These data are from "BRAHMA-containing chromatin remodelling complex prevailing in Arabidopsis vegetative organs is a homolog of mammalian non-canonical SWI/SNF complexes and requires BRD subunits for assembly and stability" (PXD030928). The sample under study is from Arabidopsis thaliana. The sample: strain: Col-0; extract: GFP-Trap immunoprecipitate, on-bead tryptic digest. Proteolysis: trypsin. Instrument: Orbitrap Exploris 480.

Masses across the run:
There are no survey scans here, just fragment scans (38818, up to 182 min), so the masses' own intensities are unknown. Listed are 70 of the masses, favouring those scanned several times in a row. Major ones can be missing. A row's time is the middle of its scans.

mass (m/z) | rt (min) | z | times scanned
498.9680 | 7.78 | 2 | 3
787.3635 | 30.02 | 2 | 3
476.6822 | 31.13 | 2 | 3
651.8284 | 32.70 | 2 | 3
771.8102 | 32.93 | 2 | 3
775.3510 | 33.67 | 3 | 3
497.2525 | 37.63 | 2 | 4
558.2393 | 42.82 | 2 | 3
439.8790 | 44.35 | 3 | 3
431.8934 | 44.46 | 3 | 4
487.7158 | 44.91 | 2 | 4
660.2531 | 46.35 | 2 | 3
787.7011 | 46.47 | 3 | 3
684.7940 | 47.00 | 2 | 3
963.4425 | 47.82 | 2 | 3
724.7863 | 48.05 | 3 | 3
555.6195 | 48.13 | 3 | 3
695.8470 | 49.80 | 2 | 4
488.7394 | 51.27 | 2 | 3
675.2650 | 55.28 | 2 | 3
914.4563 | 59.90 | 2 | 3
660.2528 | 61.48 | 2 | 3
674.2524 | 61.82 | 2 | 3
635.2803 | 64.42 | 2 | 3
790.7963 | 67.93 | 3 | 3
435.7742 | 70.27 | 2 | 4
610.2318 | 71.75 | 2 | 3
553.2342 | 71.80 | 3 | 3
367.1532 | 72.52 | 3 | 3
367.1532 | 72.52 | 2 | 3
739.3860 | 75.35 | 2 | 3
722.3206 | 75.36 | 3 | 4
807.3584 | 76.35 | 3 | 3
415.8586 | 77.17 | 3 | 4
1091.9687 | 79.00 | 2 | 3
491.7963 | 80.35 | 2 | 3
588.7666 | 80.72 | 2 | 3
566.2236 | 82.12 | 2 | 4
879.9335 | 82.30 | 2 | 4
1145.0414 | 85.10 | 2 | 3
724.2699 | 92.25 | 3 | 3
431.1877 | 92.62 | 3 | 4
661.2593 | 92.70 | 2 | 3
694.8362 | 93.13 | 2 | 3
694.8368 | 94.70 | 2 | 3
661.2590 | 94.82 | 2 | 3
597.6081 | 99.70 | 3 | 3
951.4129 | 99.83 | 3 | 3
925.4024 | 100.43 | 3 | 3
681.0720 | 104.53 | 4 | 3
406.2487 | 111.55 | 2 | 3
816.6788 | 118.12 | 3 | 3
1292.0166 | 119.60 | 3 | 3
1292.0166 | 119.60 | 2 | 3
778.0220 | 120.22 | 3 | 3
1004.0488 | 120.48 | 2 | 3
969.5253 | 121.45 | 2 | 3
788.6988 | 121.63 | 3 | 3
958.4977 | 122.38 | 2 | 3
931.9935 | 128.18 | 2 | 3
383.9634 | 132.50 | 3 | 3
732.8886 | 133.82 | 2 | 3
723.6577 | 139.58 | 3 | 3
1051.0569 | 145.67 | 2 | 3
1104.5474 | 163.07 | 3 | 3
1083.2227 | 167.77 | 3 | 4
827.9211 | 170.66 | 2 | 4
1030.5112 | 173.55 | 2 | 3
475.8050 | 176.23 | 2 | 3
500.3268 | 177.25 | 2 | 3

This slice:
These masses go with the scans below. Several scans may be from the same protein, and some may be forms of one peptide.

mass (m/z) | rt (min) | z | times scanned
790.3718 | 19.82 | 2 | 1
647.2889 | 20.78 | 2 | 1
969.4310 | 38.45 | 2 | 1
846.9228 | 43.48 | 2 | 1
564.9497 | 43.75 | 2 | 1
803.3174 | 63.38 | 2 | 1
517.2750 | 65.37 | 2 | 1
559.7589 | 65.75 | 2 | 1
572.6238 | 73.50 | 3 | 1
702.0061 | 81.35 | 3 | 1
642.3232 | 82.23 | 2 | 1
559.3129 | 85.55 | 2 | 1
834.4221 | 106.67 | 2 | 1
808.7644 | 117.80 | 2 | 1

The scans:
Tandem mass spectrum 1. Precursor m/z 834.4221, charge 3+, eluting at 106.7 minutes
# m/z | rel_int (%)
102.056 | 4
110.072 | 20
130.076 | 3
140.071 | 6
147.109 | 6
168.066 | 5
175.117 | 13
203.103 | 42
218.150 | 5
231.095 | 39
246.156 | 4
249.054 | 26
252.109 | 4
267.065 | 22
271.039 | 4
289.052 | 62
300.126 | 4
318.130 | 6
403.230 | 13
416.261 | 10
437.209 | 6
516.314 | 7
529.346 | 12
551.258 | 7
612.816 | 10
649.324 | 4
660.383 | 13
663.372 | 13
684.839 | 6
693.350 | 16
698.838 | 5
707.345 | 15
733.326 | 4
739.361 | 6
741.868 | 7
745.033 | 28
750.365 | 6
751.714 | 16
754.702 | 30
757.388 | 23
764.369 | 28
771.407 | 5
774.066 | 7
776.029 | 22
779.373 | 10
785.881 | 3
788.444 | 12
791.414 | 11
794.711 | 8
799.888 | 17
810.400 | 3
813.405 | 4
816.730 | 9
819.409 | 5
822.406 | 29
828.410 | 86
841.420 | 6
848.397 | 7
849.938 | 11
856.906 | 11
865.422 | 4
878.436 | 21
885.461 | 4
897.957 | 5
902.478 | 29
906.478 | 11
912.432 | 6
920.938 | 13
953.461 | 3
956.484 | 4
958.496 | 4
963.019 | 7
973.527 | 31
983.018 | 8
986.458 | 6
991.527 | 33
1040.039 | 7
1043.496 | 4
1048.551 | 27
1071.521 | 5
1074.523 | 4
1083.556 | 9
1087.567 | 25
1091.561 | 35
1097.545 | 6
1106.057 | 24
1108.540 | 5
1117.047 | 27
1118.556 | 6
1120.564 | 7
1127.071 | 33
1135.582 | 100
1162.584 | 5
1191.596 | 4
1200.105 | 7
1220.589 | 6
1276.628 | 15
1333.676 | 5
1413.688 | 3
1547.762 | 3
Fragment matches: {"y1": 175.117, "y2": 246.156, "y4": 416.261, "y5": 529.346, "y6": 660.383, "y7": 788.444, "y9": 973.527, "y10": 1087.567, "y11²⁺": 612.816, "y15²⁺": 849.938, "y16²⁺": 906.478, "y17²⁺": 963.019, "y18²⁺": 991.527, "y19²⁺": 1048.551, "y21²⁺": 1135.582, "y21³⁺": 757.388, "y22²⁺": 1200.105, "b2": 231.095, "b3": 318.130, "b9": 958.496, "b11": 1162.584, "b12": 1276.628, "b13": 1413.688, "b13²⁺": 707.345, "b14²⁺": 764.369, "b15²⁺": 799.888, "b16²⁺": 856.906, "b17²⁺": 920.938, "b18²⁺": 986.458, "b20²⁺": 1071.521, "y8-NH3": 885.461, "y15-NH3²⁺": 841.420, "y16-NH3²⁺": 897.957, "y18-NH3²⁺": 983.018, "y19-NH3²⁺": 1040.039, "y20-NH3²⁺": 1083.556, "y21-NH3²⁺": 1127.071, "y22-NH3²⁺": 1191.596, "b13-NH3²⁺": 698.838, "b16-NH3²⁺": 848.397, "b17-NH3²⁺": 912.432, "a2": 203.103, "precursor-NH3³⁺": 828.410, "int. NH": 252.109, "E immonium": 102.056, "H immonium": 110.072}
Plausible peptides:
- TESSNGLIRGFNHNANQMLGIAR with an M+1 precursor (confidence 0.99)
Protein: Bromo domain-containing protein (C24_LOCUS2110, A0A5S9VDK4)

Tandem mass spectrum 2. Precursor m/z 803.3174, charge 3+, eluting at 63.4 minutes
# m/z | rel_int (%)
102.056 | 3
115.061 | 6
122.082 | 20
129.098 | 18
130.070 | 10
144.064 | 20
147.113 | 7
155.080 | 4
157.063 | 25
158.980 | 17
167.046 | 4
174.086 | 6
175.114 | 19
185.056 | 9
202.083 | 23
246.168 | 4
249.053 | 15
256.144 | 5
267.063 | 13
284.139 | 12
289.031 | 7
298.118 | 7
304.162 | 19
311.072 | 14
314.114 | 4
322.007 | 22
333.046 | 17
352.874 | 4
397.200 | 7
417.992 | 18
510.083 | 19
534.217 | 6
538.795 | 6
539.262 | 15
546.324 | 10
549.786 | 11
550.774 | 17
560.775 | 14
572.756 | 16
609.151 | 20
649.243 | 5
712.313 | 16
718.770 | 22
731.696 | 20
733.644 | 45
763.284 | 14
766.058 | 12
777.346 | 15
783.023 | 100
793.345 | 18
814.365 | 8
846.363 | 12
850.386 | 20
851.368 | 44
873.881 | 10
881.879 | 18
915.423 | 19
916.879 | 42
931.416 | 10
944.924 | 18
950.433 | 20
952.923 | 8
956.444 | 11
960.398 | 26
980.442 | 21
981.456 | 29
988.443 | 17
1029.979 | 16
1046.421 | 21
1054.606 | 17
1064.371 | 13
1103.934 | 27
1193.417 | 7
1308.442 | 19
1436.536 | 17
Fragment matches: {"y2": 304.162, "y4": 534.217, "y5": 649.243, "y6": 763.284, "y9": 1064.371, "y10": 1193.417, "y11": 1308.442, "y12": 1436.536, "y12²⁺": 718.770, "y15²⁺": 916.879, "y16²⁺": 960.398, "y18²⁺": 1046.421, "y19²⁺": 1103.934, "b2": 202.083, "b2-NH3": 185.056, "a2": 174.086, "E immonium": 102.056}
Plausible peptides:
- SNDGDSPWIKDEGEDNDDDER (confidence 0.99)
Protein: Bromo domain-containing protein (C24_LOCUS2110, A0A5S9VDK4)

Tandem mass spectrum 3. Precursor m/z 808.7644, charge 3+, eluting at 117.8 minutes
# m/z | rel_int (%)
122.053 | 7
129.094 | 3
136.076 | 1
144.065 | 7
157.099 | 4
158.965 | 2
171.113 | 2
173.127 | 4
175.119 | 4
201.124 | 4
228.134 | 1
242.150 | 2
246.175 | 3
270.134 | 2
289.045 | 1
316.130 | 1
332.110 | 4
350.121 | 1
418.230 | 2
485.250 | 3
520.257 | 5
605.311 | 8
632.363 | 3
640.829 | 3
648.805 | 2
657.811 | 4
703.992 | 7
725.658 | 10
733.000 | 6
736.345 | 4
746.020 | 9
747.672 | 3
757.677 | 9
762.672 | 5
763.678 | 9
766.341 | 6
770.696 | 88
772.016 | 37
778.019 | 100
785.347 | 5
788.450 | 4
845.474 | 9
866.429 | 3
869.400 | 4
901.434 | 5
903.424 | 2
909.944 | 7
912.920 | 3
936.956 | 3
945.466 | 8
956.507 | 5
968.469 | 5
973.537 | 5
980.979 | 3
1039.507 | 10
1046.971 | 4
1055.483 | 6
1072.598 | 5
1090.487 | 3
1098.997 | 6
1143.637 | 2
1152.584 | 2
Fragment matches: no assignments
Plausible peptides: no reliable match

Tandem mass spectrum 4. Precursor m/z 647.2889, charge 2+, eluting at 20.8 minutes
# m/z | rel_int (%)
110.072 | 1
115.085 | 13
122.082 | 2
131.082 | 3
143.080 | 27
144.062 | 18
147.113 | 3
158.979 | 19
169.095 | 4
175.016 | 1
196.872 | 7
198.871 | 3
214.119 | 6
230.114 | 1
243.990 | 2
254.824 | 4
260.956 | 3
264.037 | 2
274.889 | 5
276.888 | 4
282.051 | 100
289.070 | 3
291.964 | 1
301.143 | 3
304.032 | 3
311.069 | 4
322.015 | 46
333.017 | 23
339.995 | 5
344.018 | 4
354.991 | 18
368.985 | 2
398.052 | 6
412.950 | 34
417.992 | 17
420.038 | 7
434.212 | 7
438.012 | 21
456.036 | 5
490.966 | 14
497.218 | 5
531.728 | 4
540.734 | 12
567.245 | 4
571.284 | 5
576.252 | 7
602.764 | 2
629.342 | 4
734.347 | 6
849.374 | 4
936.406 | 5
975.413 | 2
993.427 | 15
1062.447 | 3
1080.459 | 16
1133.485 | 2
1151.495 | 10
Fragment matches: {"y1": 147.113, "y5": 571.284, "y6": 734.347, "y7": 849.374, "y8": 936.406, "y9": 993.427, "y9²⁺": 497.218, "y10": 1080.459, "y10²⁺": 540.734, "y11": 1151.495, "y11²⁺": 576.252, "b2": 143.080, "b3": 214.119, "y9-H2O": 975.413, "y10-H2O": 1062.447, "y10-H2O²⁺": 531.728, "y11-H2O": 1133.485, "y11-H2O²⁺": 567.245, "y12-H2O²⁺": 602.764, "a2": 115.085, "int. AAS": 230.114, "H immonium": 110.072}
Plausible peptides:
- AAASGSDYHTGEK (confidence 0.99)
Protein: Bromo domain-containing protein (C24_LOCUS2110, A0A5S9VDK4)

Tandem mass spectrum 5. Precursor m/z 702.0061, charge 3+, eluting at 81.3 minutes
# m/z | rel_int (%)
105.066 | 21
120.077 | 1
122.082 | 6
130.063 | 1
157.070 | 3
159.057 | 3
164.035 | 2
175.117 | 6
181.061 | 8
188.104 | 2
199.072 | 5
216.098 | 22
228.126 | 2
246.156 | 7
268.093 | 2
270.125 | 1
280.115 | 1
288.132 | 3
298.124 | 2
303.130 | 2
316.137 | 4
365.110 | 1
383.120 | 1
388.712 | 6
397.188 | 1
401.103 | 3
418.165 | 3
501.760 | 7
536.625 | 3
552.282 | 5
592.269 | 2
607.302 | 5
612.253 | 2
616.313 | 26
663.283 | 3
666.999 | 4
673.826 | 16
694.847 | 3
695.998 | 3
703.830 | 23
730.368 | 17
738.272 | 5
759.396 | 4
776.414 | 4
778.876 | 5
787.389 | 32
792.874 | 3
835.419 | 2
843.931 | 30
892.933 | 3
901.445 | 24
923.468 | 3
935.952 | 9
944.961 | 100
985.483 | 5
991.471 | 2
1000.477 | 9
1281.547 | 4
Fragment matches: {"y1": 175.117, "y6": 776.414, "y6²⁺": 388.712, "y8²⁺": 501.760, "y9²⁺": 552.282, "y10²⁺": 616.313, "y11²⁺": 673.826, "y12²⁺": 730.368, "y13²⁺": 787.389, "y14²⁺": 843.931, "y15²⁺": 901.445, "y16²⁺": 944.961, "b2": 216.098, "b3": 303.130, "y6-NH3": 759.396, "y8-NH3": 985.483, "y10-H2O²⁺": 607.302, "y13-NH3²⁺": 778.876, "y14-NH3²⁺": 835.419, "y15-NH3²⁺": 892.933, "y16-H2O²⁺": 935.952, "y17-NH3²⁺": 1000.477, "b2-NH3": 199.072, "a2": 188.104, "precursor-H2O³⁺": 695.998}
Plausible peptides:
- SQSDLNLDQTPEPSFNRR (confidence 0.99)
Protein: Bromo domain-containing protein (C24_LOCUS2110, A0A5S9VDK4)

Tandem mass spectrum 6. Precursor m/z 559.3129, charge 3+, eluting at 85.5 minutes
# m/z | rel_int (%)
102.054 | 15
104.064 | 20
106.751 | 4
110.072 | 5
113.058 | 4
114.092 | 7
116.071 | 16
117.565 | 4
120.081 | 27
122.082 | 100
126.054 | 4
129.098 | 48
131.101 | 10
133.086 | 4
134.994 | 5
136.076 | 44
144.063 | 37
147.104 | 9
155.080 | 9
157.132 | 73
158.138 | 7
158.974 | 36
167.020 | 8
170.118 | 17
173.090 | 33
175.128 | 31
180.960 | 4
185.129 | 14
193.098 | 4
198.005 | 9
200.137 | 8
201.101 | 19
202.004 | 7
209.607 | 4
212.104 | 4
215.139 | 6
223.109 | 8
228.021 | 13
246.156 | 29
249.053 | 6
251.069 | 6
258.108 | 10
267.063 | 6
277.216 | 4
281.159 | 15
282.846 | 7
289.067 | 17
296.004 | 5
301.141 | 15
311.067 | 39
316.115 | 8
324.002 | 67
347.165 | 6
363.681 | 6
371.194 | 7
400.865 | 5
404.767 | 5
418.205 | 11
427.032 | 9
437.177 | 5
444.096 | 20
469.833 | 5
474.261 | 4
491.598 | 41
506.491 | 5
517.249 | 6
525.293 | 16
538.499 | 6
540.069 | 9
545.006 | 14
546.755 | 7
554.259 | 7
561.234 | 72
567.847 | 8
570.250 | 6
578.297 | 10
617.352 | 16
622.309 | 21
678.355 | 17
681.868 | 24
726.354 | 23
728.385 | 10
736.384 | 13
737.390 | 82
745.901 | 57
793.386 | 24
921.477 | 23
Fragment matches: {"y5": 678.355, "y6": 793.386, "y7": 921.477, "y8²⁺": 525.293, "y10²⁺": 617.352, "y11²⁺": 681.868, "y12²⁺": 745.901, "b2": 185.129, "y12-NH3²⁺": 737.390, "a2": 157.132, "int. IQE": 371.194, "E immonium": 102.054, "F immonium": 120.081}
Plausible peptides:
- AIQELAKKDFENLR with an M+1 precursor (confidence 0.99)
Protein: Bromo domain-containing protein (C24_LOCUS2110, A0A5S9VDK4)

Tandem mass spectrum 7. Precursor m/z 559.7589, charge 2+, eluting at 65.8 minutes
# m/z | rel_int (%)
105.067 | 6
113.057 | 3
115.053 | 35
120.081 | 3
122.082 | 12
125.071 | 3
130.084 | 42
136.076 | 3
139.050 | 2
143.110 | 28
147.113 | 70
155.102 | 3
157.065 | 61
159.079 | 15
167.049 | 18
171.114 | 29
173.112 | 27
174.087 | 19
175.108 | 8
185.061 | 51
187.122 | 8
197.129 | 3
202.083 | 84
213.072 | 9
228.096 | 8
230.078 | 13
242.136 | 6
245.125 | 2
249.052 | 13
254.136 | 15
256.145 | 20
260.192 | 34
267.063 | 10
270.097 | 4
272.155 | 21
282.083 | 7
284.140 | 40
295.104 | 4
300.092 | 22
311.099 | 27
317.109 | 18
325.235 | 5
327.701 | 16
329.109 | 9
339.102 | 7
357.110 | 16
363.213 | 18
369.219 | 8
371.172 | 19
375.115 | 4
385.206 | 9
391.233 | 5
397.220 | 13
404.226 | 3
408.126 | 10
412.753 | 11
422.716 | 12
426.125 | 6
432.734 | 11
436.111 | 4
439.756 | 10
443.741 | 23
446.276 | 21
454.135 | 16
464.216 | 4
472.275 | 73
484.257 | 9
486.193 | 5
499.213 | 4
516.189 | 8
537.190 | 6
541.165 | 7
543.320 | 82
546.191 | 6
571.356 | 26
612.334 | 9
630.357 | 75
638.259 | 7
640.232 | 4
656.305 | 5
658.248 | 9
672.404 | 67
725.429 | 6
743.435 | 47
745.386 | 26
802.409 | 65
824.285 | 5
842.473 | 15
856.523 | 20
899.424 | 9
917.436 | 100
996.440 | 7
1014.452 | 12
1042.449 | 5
Fragment matches: {"y1": 147.113, "y3": 446.276, "y5": 630.357, "y6": 745.386, "y7": 802.409, "y8": 917.436, "b2": 202.083, "b3": 317.109, "y8-H2O": 899.424, "y9-NH3": 1014.452, "a2": 174.087, "int. SPW": 371.172, "int. DGDS": 375.115, "int. PWI": 397.220, "int. SPWI": 484.257}
Plausible peptides:
- SNDGDSPWIK (confidence 0.99)
Protein: Bromo domain-containing protein (C24_LOCUS2110, A0A5S9VDK4)

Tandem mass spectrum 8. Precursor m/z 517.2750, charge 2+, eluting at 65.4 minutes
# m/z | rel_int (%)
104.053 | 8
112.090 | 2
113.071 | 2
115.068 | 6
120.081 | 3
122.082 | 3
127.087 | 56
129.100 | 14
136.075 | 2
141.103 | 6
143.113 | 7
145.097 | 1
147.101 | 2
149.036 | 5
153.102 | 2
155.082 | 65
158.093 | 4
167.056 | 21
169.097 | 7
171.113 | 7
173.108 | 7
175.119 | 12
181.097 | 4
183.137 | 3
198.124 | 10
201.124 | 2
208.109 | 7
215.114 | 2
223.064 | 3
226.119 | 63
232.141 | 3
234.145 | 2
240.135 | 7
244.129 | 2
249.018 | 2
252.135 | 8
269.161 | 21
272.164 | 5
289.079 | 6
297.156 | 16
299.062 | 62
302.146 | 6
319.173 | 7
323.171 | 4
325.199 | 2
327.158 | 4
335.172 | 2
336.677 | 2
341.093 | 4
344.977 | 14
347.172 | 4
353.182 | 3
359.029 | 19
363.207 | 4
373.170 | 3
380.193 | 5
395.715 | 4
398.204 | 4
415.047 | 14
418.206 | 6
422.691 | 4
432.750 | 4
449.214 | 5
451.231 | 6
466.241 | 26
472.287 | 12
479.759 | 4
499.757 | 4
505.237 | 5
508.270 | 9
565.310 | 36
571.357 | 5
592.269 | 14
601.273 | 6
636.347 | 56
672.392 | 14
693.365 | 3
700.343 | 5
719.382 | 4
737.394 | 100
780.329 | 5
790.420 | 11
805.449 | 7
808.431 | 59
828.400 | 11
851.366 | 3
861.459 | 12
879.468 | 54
Fragment matches: {"y1": 175.119, "y2": 232.141, "y3": 319.173, "y4": 466.241, "y5": 565.310, "y6": 636.347, "y7": 737.394, "y8": 808.431, "y9": 879.468, "b2": 155.082, "b3": 226.119, "b4": 297.156, "b5": 398.204, "y1-NH3": 158.093, "y2-NH3": 215.114, "y3-NH3": 302.146, "y4-NH3": 449.214, "y7-H2O": 719.382, "y8-H2O": 790.420, "y8-H2O²⁺": 395.715, "y9-H2O": 861.459, "y10-H2O²⁺": 479.759, "b3-H2O": 208.109, "b5-H2O": 380.193, "b6-H2O": 451.231, "a2": 127.087, "a3": 198.124, "a4": 269.161, "precursor-H2O²⁺": 508.270, "int. PA-CO": 141.103, "int. PA": 169.097, "int. AV": 171.113, "int. PAA": 240.135, "int. AAT": 244.129, "F immonium": 120.081}
Plausible peptides:
- GPAATAVFSGR (confidence 0.99)
Protein: At5g55210 (MCO15.16, Q9FLP2)

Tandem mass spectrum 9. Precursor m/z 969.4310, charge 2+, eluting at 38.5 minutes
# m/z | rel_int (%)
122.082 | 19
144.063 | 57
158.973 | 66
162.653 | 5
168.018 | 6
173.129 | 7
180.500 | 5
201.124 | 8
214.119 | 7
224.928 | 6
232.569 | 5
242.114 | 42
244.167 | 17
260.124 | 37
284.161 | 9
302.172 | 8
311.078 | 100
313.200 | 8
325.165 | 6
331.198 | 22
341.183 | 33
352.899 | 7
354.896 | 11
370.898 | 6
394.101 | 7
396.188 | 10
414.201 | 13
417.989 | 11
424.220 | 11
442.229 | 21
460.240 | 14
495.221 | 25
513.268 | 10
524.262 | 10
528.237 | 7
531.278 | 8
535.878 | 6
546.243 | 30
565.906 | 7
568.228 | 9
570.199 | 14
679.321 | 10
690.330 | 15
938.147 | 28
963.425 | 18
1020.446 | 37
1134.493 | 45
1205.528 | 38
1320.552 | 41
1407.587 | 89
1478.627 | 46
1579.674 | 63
Fragment matches: {"y2": 244.167, "y3": 331.198, "y6": 690.330, "y9": 963.425, "y10": 1020.446, "y11": 1134.493, "y12": 1205.528, "y13": 1320.552, "y14": 1407.587, "y16": 1579.674, "b3": 260.124, "b5": 460.240, "b6": 531.278, "b16": 1478.627, "b3-H2O": 242.114, "b4-H2O": 341.183, "b5-H2O": 442.229, "b6-H2O": 513.268, "int. TV-CO": 173.129, "int. TV": 201.124, "int. TVT-H2O": 284.161, "int. TVT": 302.172}
Plausible peptides:
- SATVTASDANGSGETEESPK (confidence 0.99)
Protein: At5g55210 (MCO15.16, Q9FLP2)

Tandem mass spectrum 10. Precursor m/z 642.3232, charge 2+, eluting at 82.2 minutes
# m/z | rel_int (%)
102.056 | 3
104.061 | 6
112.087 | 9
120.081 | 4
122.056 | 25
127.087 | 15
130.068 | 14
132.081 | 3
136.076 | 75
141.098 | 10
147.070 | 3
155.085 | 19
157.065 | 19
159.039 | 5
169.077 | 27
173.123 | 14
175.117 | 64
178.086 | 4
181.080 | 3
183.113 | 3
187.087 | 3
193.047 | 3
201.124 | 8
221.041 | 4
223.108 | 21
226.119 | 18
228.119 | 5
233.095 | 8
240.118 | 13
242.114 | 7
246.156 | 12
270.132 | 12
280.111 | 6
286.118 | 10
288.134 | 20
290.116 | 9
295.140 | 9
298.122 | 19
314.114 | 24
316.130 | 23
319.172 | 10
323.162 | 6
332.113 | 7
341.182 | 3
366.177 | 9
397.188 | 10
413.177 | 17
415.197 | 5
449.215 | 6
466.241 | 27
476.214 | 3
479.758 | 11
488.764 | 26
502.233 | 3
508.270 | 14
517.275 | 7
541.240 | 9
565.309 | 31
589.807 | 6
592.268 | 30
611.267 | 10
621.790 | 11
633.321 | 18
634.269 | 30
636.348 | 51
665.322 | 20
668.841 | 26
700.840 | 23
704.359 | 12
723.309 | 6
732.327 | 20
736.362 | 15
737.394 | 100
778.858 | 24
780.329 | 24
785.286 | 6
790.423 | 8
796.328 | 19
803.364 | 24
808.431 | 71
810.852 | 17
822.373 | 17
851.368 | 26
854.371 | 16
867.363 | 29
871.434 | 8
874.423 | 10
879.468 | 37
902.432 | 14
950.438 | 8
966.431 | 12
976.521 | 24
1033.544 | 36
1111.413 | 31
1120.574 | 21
Relative to scan 8, this peptide measures about 250.10 Da heavier. The peaks in common include that scan's y1, y3, y4, y5, y6, y7, y8 and y9. Shifted by that mass: scan 8's b3 to 476.214 (b5 here).
Fragment matches: {"y1": 175.117, "y3": 319.172, "y4": 466.241, "y5": 565.309, "y6": 636.348, "y7": 737.394, "y8": 808.431, "y9": 879.468, "y10": 976.521, "y10²⁺": 488.764, "y11": 1033.544, "y11²⁺": 517.275, "y12": 1120.574, "b5": 476.214, "y4-NH3": 449.215, "y8-H2O": 790.423, "y10-H2O²⁺": 479.758, "y11-H2O²⁺": 508.270, "b2-H2O": 233.095, "b3-H2O": 290.116, "a2": 223.108, "precursor-H2O²⁺": 633.321, "int. GPA": 226.119, "int. SGP": 242.114, "int. PAAT": 341.182, "R-NH3 immonium": 112.087, "F immonium": 120.081, "Y immonium": 136.076}
Plausible peptides:
- YSGPAATAVFSGR (confidence 0.99)
Protein: At5g55210 (MCO15.16, Q9FLP2)

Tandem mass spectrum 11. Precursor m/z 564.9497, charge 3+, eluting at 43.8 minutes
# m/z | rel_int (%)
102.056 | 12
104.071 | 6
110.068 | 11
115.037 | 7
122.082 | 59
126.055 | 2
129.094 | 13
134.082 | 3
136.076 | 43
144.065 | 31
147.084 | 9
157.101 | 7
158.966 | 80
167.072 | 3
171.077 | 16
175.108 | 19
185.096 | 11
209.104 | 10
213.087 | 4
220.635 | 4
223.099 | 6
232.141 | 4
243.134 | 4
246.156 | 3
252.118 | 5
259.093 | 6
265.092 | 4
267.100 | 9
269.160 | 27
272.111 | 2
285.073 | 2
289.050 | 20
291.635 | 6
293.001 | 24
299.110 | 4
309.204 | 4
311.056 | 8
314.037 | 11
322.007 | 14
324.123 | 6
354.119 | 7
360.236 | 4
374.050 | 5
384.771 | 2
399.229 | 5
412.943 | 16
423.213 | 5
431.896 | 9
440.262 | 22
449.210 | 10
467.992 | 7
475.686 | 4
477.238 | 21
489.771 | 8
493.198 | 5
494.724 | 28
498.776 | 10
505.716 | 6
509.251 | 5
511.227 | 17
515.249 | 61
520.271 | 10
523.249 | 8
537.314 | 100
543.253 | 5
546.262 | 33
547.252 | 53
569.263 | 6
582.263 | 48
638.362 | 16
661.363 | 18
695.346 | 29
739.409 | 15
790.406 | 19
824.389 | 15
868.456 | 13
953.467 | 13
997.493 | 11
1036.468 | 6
Fragment matches: {"y2": 246.156, "y4": 440.262, "y4²⁺": 220.635, "y5": 537.314, "y5²⁺": 269.160, "y6": 638.362, "y7": 739.409, "y8": 868.456, "y9": 997.493, "b2": 209.104, "b5": 511.227, "b6": 582.263, "b6²⁺": 291.635, "b7": 695.346, "b8": 824.389, "b10-H2O": 1036.468, "b11-H2O²⁺": 569.263, "E immonium": 102.056}
Plausible peptides:
- HASSQAIEETTPPPAR with an M+1 precursor (confidence 0.99)
Protein: Bromo domain-containing protein (C24_LOCUS2110, A0A5S9VDK4)

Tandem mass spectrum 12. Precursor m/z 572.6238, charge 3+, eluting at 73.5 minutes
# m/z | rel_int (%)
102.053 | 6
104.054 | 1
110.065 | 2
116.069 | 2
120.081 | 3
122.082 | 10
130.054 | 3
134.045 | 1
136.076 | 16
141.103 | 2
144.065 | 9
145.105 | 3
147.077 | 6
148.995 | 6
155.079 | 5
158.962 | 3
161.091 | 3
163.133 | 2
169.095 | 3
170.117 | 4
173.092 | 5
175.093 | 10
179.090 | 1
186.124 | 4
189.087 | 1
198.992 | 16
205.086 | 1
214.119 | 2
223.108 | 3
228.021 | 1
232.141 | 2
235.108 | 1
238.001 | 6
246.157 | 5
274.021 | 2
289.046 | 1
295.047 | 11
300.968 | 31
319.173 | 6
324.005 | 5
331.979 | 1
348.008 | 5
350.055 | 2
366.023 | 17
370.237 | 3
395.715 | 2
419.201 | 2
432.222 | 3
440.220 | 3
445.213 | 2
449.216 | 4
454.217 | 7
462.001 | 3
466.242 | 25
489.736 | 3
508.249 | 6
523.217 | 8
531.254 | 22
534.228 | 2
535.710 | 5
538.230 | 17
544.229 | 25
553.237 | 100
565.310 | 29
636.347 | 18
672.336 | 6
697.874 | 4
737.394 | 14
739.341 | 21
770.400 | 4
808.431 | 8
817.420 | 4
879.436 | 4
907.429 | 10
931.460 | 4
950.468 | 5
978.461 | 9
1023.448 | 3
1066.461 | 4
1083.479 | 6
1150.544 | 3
Fragment matches: {"y2": 232.141, "y3": 319.173, "y4": 466.242, "y5": 565.310, "y6": 636.347, "y7": 737.394, "y8": 808.431, "b2": 189.087, "b4": 432.222, "b7": 739.341, "b9": 907.429, "b9²⁺": 454.217, "b10": 978.461, "b10²⁺": 489.736, "b12": 1150.544, "y4-NH3": 449.216, "y8-H2O²⁺": 395.715, "b9-H2O²⁺": 445.213, "b11-H2O²⁺": 531.254, "a2": 161.091, "a9": 879.436, "a10": 950.468, "F immonium": 120.081, "Y immonium": 136.076}
Plausible peptides:
- TSSRYSGPAATAVFSGR with an M+1 precursor (confidence 0.99)
Protein: At5g55210 (MCO15.16, Q9FLP2)

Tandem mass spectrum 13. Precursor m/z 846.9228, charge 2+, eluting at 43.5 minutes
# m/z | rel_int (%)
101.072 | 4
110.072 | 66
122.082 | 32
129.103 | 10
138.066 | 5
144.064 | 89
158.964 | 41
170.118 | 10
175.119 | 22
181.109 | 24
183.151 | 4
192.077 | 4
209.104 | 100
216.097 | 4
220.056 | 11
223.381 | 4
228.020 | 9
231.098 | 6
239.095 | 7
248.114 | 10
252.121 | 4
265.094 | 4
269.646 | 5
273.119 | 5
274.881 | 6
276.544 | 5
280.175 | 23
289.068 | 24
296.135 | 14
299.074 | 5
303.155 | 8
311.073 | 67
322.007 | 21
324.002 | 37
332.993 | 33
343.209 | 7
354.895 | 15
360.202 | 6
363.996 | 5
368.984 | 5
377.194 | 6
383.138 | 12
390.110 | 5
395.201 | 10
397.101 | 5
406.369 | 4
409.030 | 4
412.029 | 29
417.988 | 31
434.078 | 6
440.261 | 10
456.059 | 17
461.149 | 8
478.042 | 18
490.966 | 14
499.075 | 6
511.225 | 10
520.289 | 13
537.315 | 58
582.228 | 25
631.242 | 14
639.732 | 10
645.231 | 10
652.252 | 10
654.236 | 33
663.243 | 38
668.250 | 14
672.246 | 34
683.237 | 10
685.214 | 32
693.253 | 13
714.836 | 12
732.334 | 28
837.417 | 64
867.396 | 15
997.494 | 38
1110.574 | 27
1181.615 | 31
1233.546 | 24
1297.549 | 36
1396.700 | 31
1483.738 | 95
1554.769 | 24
Fragment matches: {"y1": 175.119, "y3": 343.209, "y4": 440.261, "y5": 537.315, "y9": 997.494, "y10": 1110.574, "y11": 1181.615, "y13": 1396.700, "y14": 1483.738, "y15": 1554.769, "b2": 209.104, "b3": 296.135, "b5": 511.225, "y5-NH3": 520.289, "b14-H2O²⁺": 714.836, "a2": 181.109, "precursor-H2O²⁺": 837.417, "Q immonium": 101.072, "H immonium": 110.072}
Plausible peptides:
- HASSQAIEETTPPPAR with an M+1 precursor (confidence 0.99)
Protein: Bromo domain-containing protein (C24_LOCUS2110, A0A5S9VDK4)

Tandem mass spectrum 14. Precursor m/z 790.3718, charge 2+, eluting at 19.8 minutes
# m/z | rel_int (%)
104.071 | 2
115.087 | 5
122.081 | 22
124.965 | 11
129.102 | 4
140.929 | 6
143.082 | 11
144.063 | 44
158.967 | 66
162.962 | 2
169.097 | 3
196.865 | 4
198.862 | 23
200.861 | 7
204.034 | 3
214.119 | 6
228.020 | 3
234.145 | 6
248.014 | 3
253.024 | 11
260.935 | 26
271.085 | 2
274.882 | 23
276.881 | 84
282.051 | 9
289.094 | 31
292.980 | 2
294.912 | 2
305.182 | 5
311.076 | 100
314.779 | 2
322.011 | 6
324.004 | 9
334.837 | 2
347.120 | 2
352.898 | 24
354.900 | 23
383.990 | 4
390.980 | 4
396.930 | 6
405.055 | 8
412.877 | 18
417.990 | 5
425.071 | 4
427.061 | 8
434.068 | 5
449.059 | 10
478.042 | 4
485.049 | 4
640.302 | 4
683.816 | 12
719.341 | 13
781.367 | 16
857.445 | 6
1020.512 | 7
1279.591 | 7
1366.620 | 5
Against scan 4, this peptide measures about 286.17 Da heavier. Shared peaks include that scan's b2 and b3. Shifted by that mass, divided by the ion's charge: scan 4's y5 to 857.445 (y8 here), y6 to 1020.512 (y9 here), y9 to 1279.591 (y12 here), y9²⁺ to 640.302 (y12²⁺ here), y10 to 1366.620 (y13 here).
Fragment matches: {"y2": 234.145, "y3": 305.182, "y8": 857.445, "y9": 1020.512, "y12": 1279.591, "y12²⁺": 640.302, "y13": 1366.620, "y13²⁺": 683.816, "y14²⁺": 719.341, "b2": 143.082, "b3": 214.119, "y1-H2O": 129.102, "a2": 115.087, "precursor-H2O²⁺": 781.367}
Plausible peptides:
- AAASGSDYHTGEKASK (confidence 0.90)
Protein: Bromo domain-containing protein (C24_LOCUS2110, A0A5S9VDK4)

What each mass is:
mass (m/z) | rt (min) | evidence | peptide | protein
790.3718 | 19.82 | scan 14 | AAASGSDYHTGEKASK | Bromo domain-containing protein (A0A5S9VDK4)
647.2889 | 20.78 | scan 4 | AAASGSDYHTGEK | Bromo domain-containing protein (A0A5S9VDK4)
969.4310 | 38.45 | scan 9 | SATVTASDANGSGETEESPK | MCO15.16
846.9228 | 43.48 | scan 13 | HASSQAIEETTPPPAR with an M+1 precursor | Bromo domain-containing protein (A0A5S9VDK4)
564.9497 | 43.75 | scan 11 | HASSQAIEETTPPPAR with an M+1 precursor | Bromo domain-containing protein (A0A5S9VDK4)
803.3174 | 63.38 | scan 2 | SNDGDSPWIKDEGEDNDDDER | Bromo domain-containing protein (A0A5S9VDK4)
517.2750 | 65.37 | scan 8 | GPAATAVFSGR | MCO15.16
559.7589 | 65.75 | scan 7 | SNDGDSPWIK | Bromo domain-containing protein (A0A5S9VDK4)
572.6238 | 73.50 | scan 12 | TSSRYSGPAATAVFSGR with an M+1 precursor | MCO15.16
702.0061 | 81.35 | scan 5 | SQSDLNLDQTPEPSFNRR | Bromo domain-containing protein (A0A5S9VDK4)
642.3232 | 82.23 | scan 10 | YSGPAATAVFSGR | MCO15.16
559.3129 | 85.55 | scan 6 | AIQELAKKDFENLR with an M+1 precursor | Bromo domain-containing protein (A0A5S9VDK4)
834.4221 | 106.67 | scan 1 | TESSNGLIRGFNHNANQMLGIAR with an M+1 precursor | Bromo domain-containing protein (A0A5S9VDK4)
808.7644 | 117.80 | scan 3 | unlabelled | -

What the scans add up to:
- Scans 1, 2, 4, 5, 6, 7, 11, 13 and 14: 8 peptides of Bromo domain-containing protein (C24_LOCUS2110, A0A5S9VDK4). These scans cover residues 78-98, 120-137, 141-156, 263-276, 528-543 and 565-587 of its 652 residues.
- Scans 8, 9, 10 and 12: 4 peptides of At5g55210 (MCO15.16, Q9FLP2). These scans cover residues 11-27 and 76-95 of its 168 residues.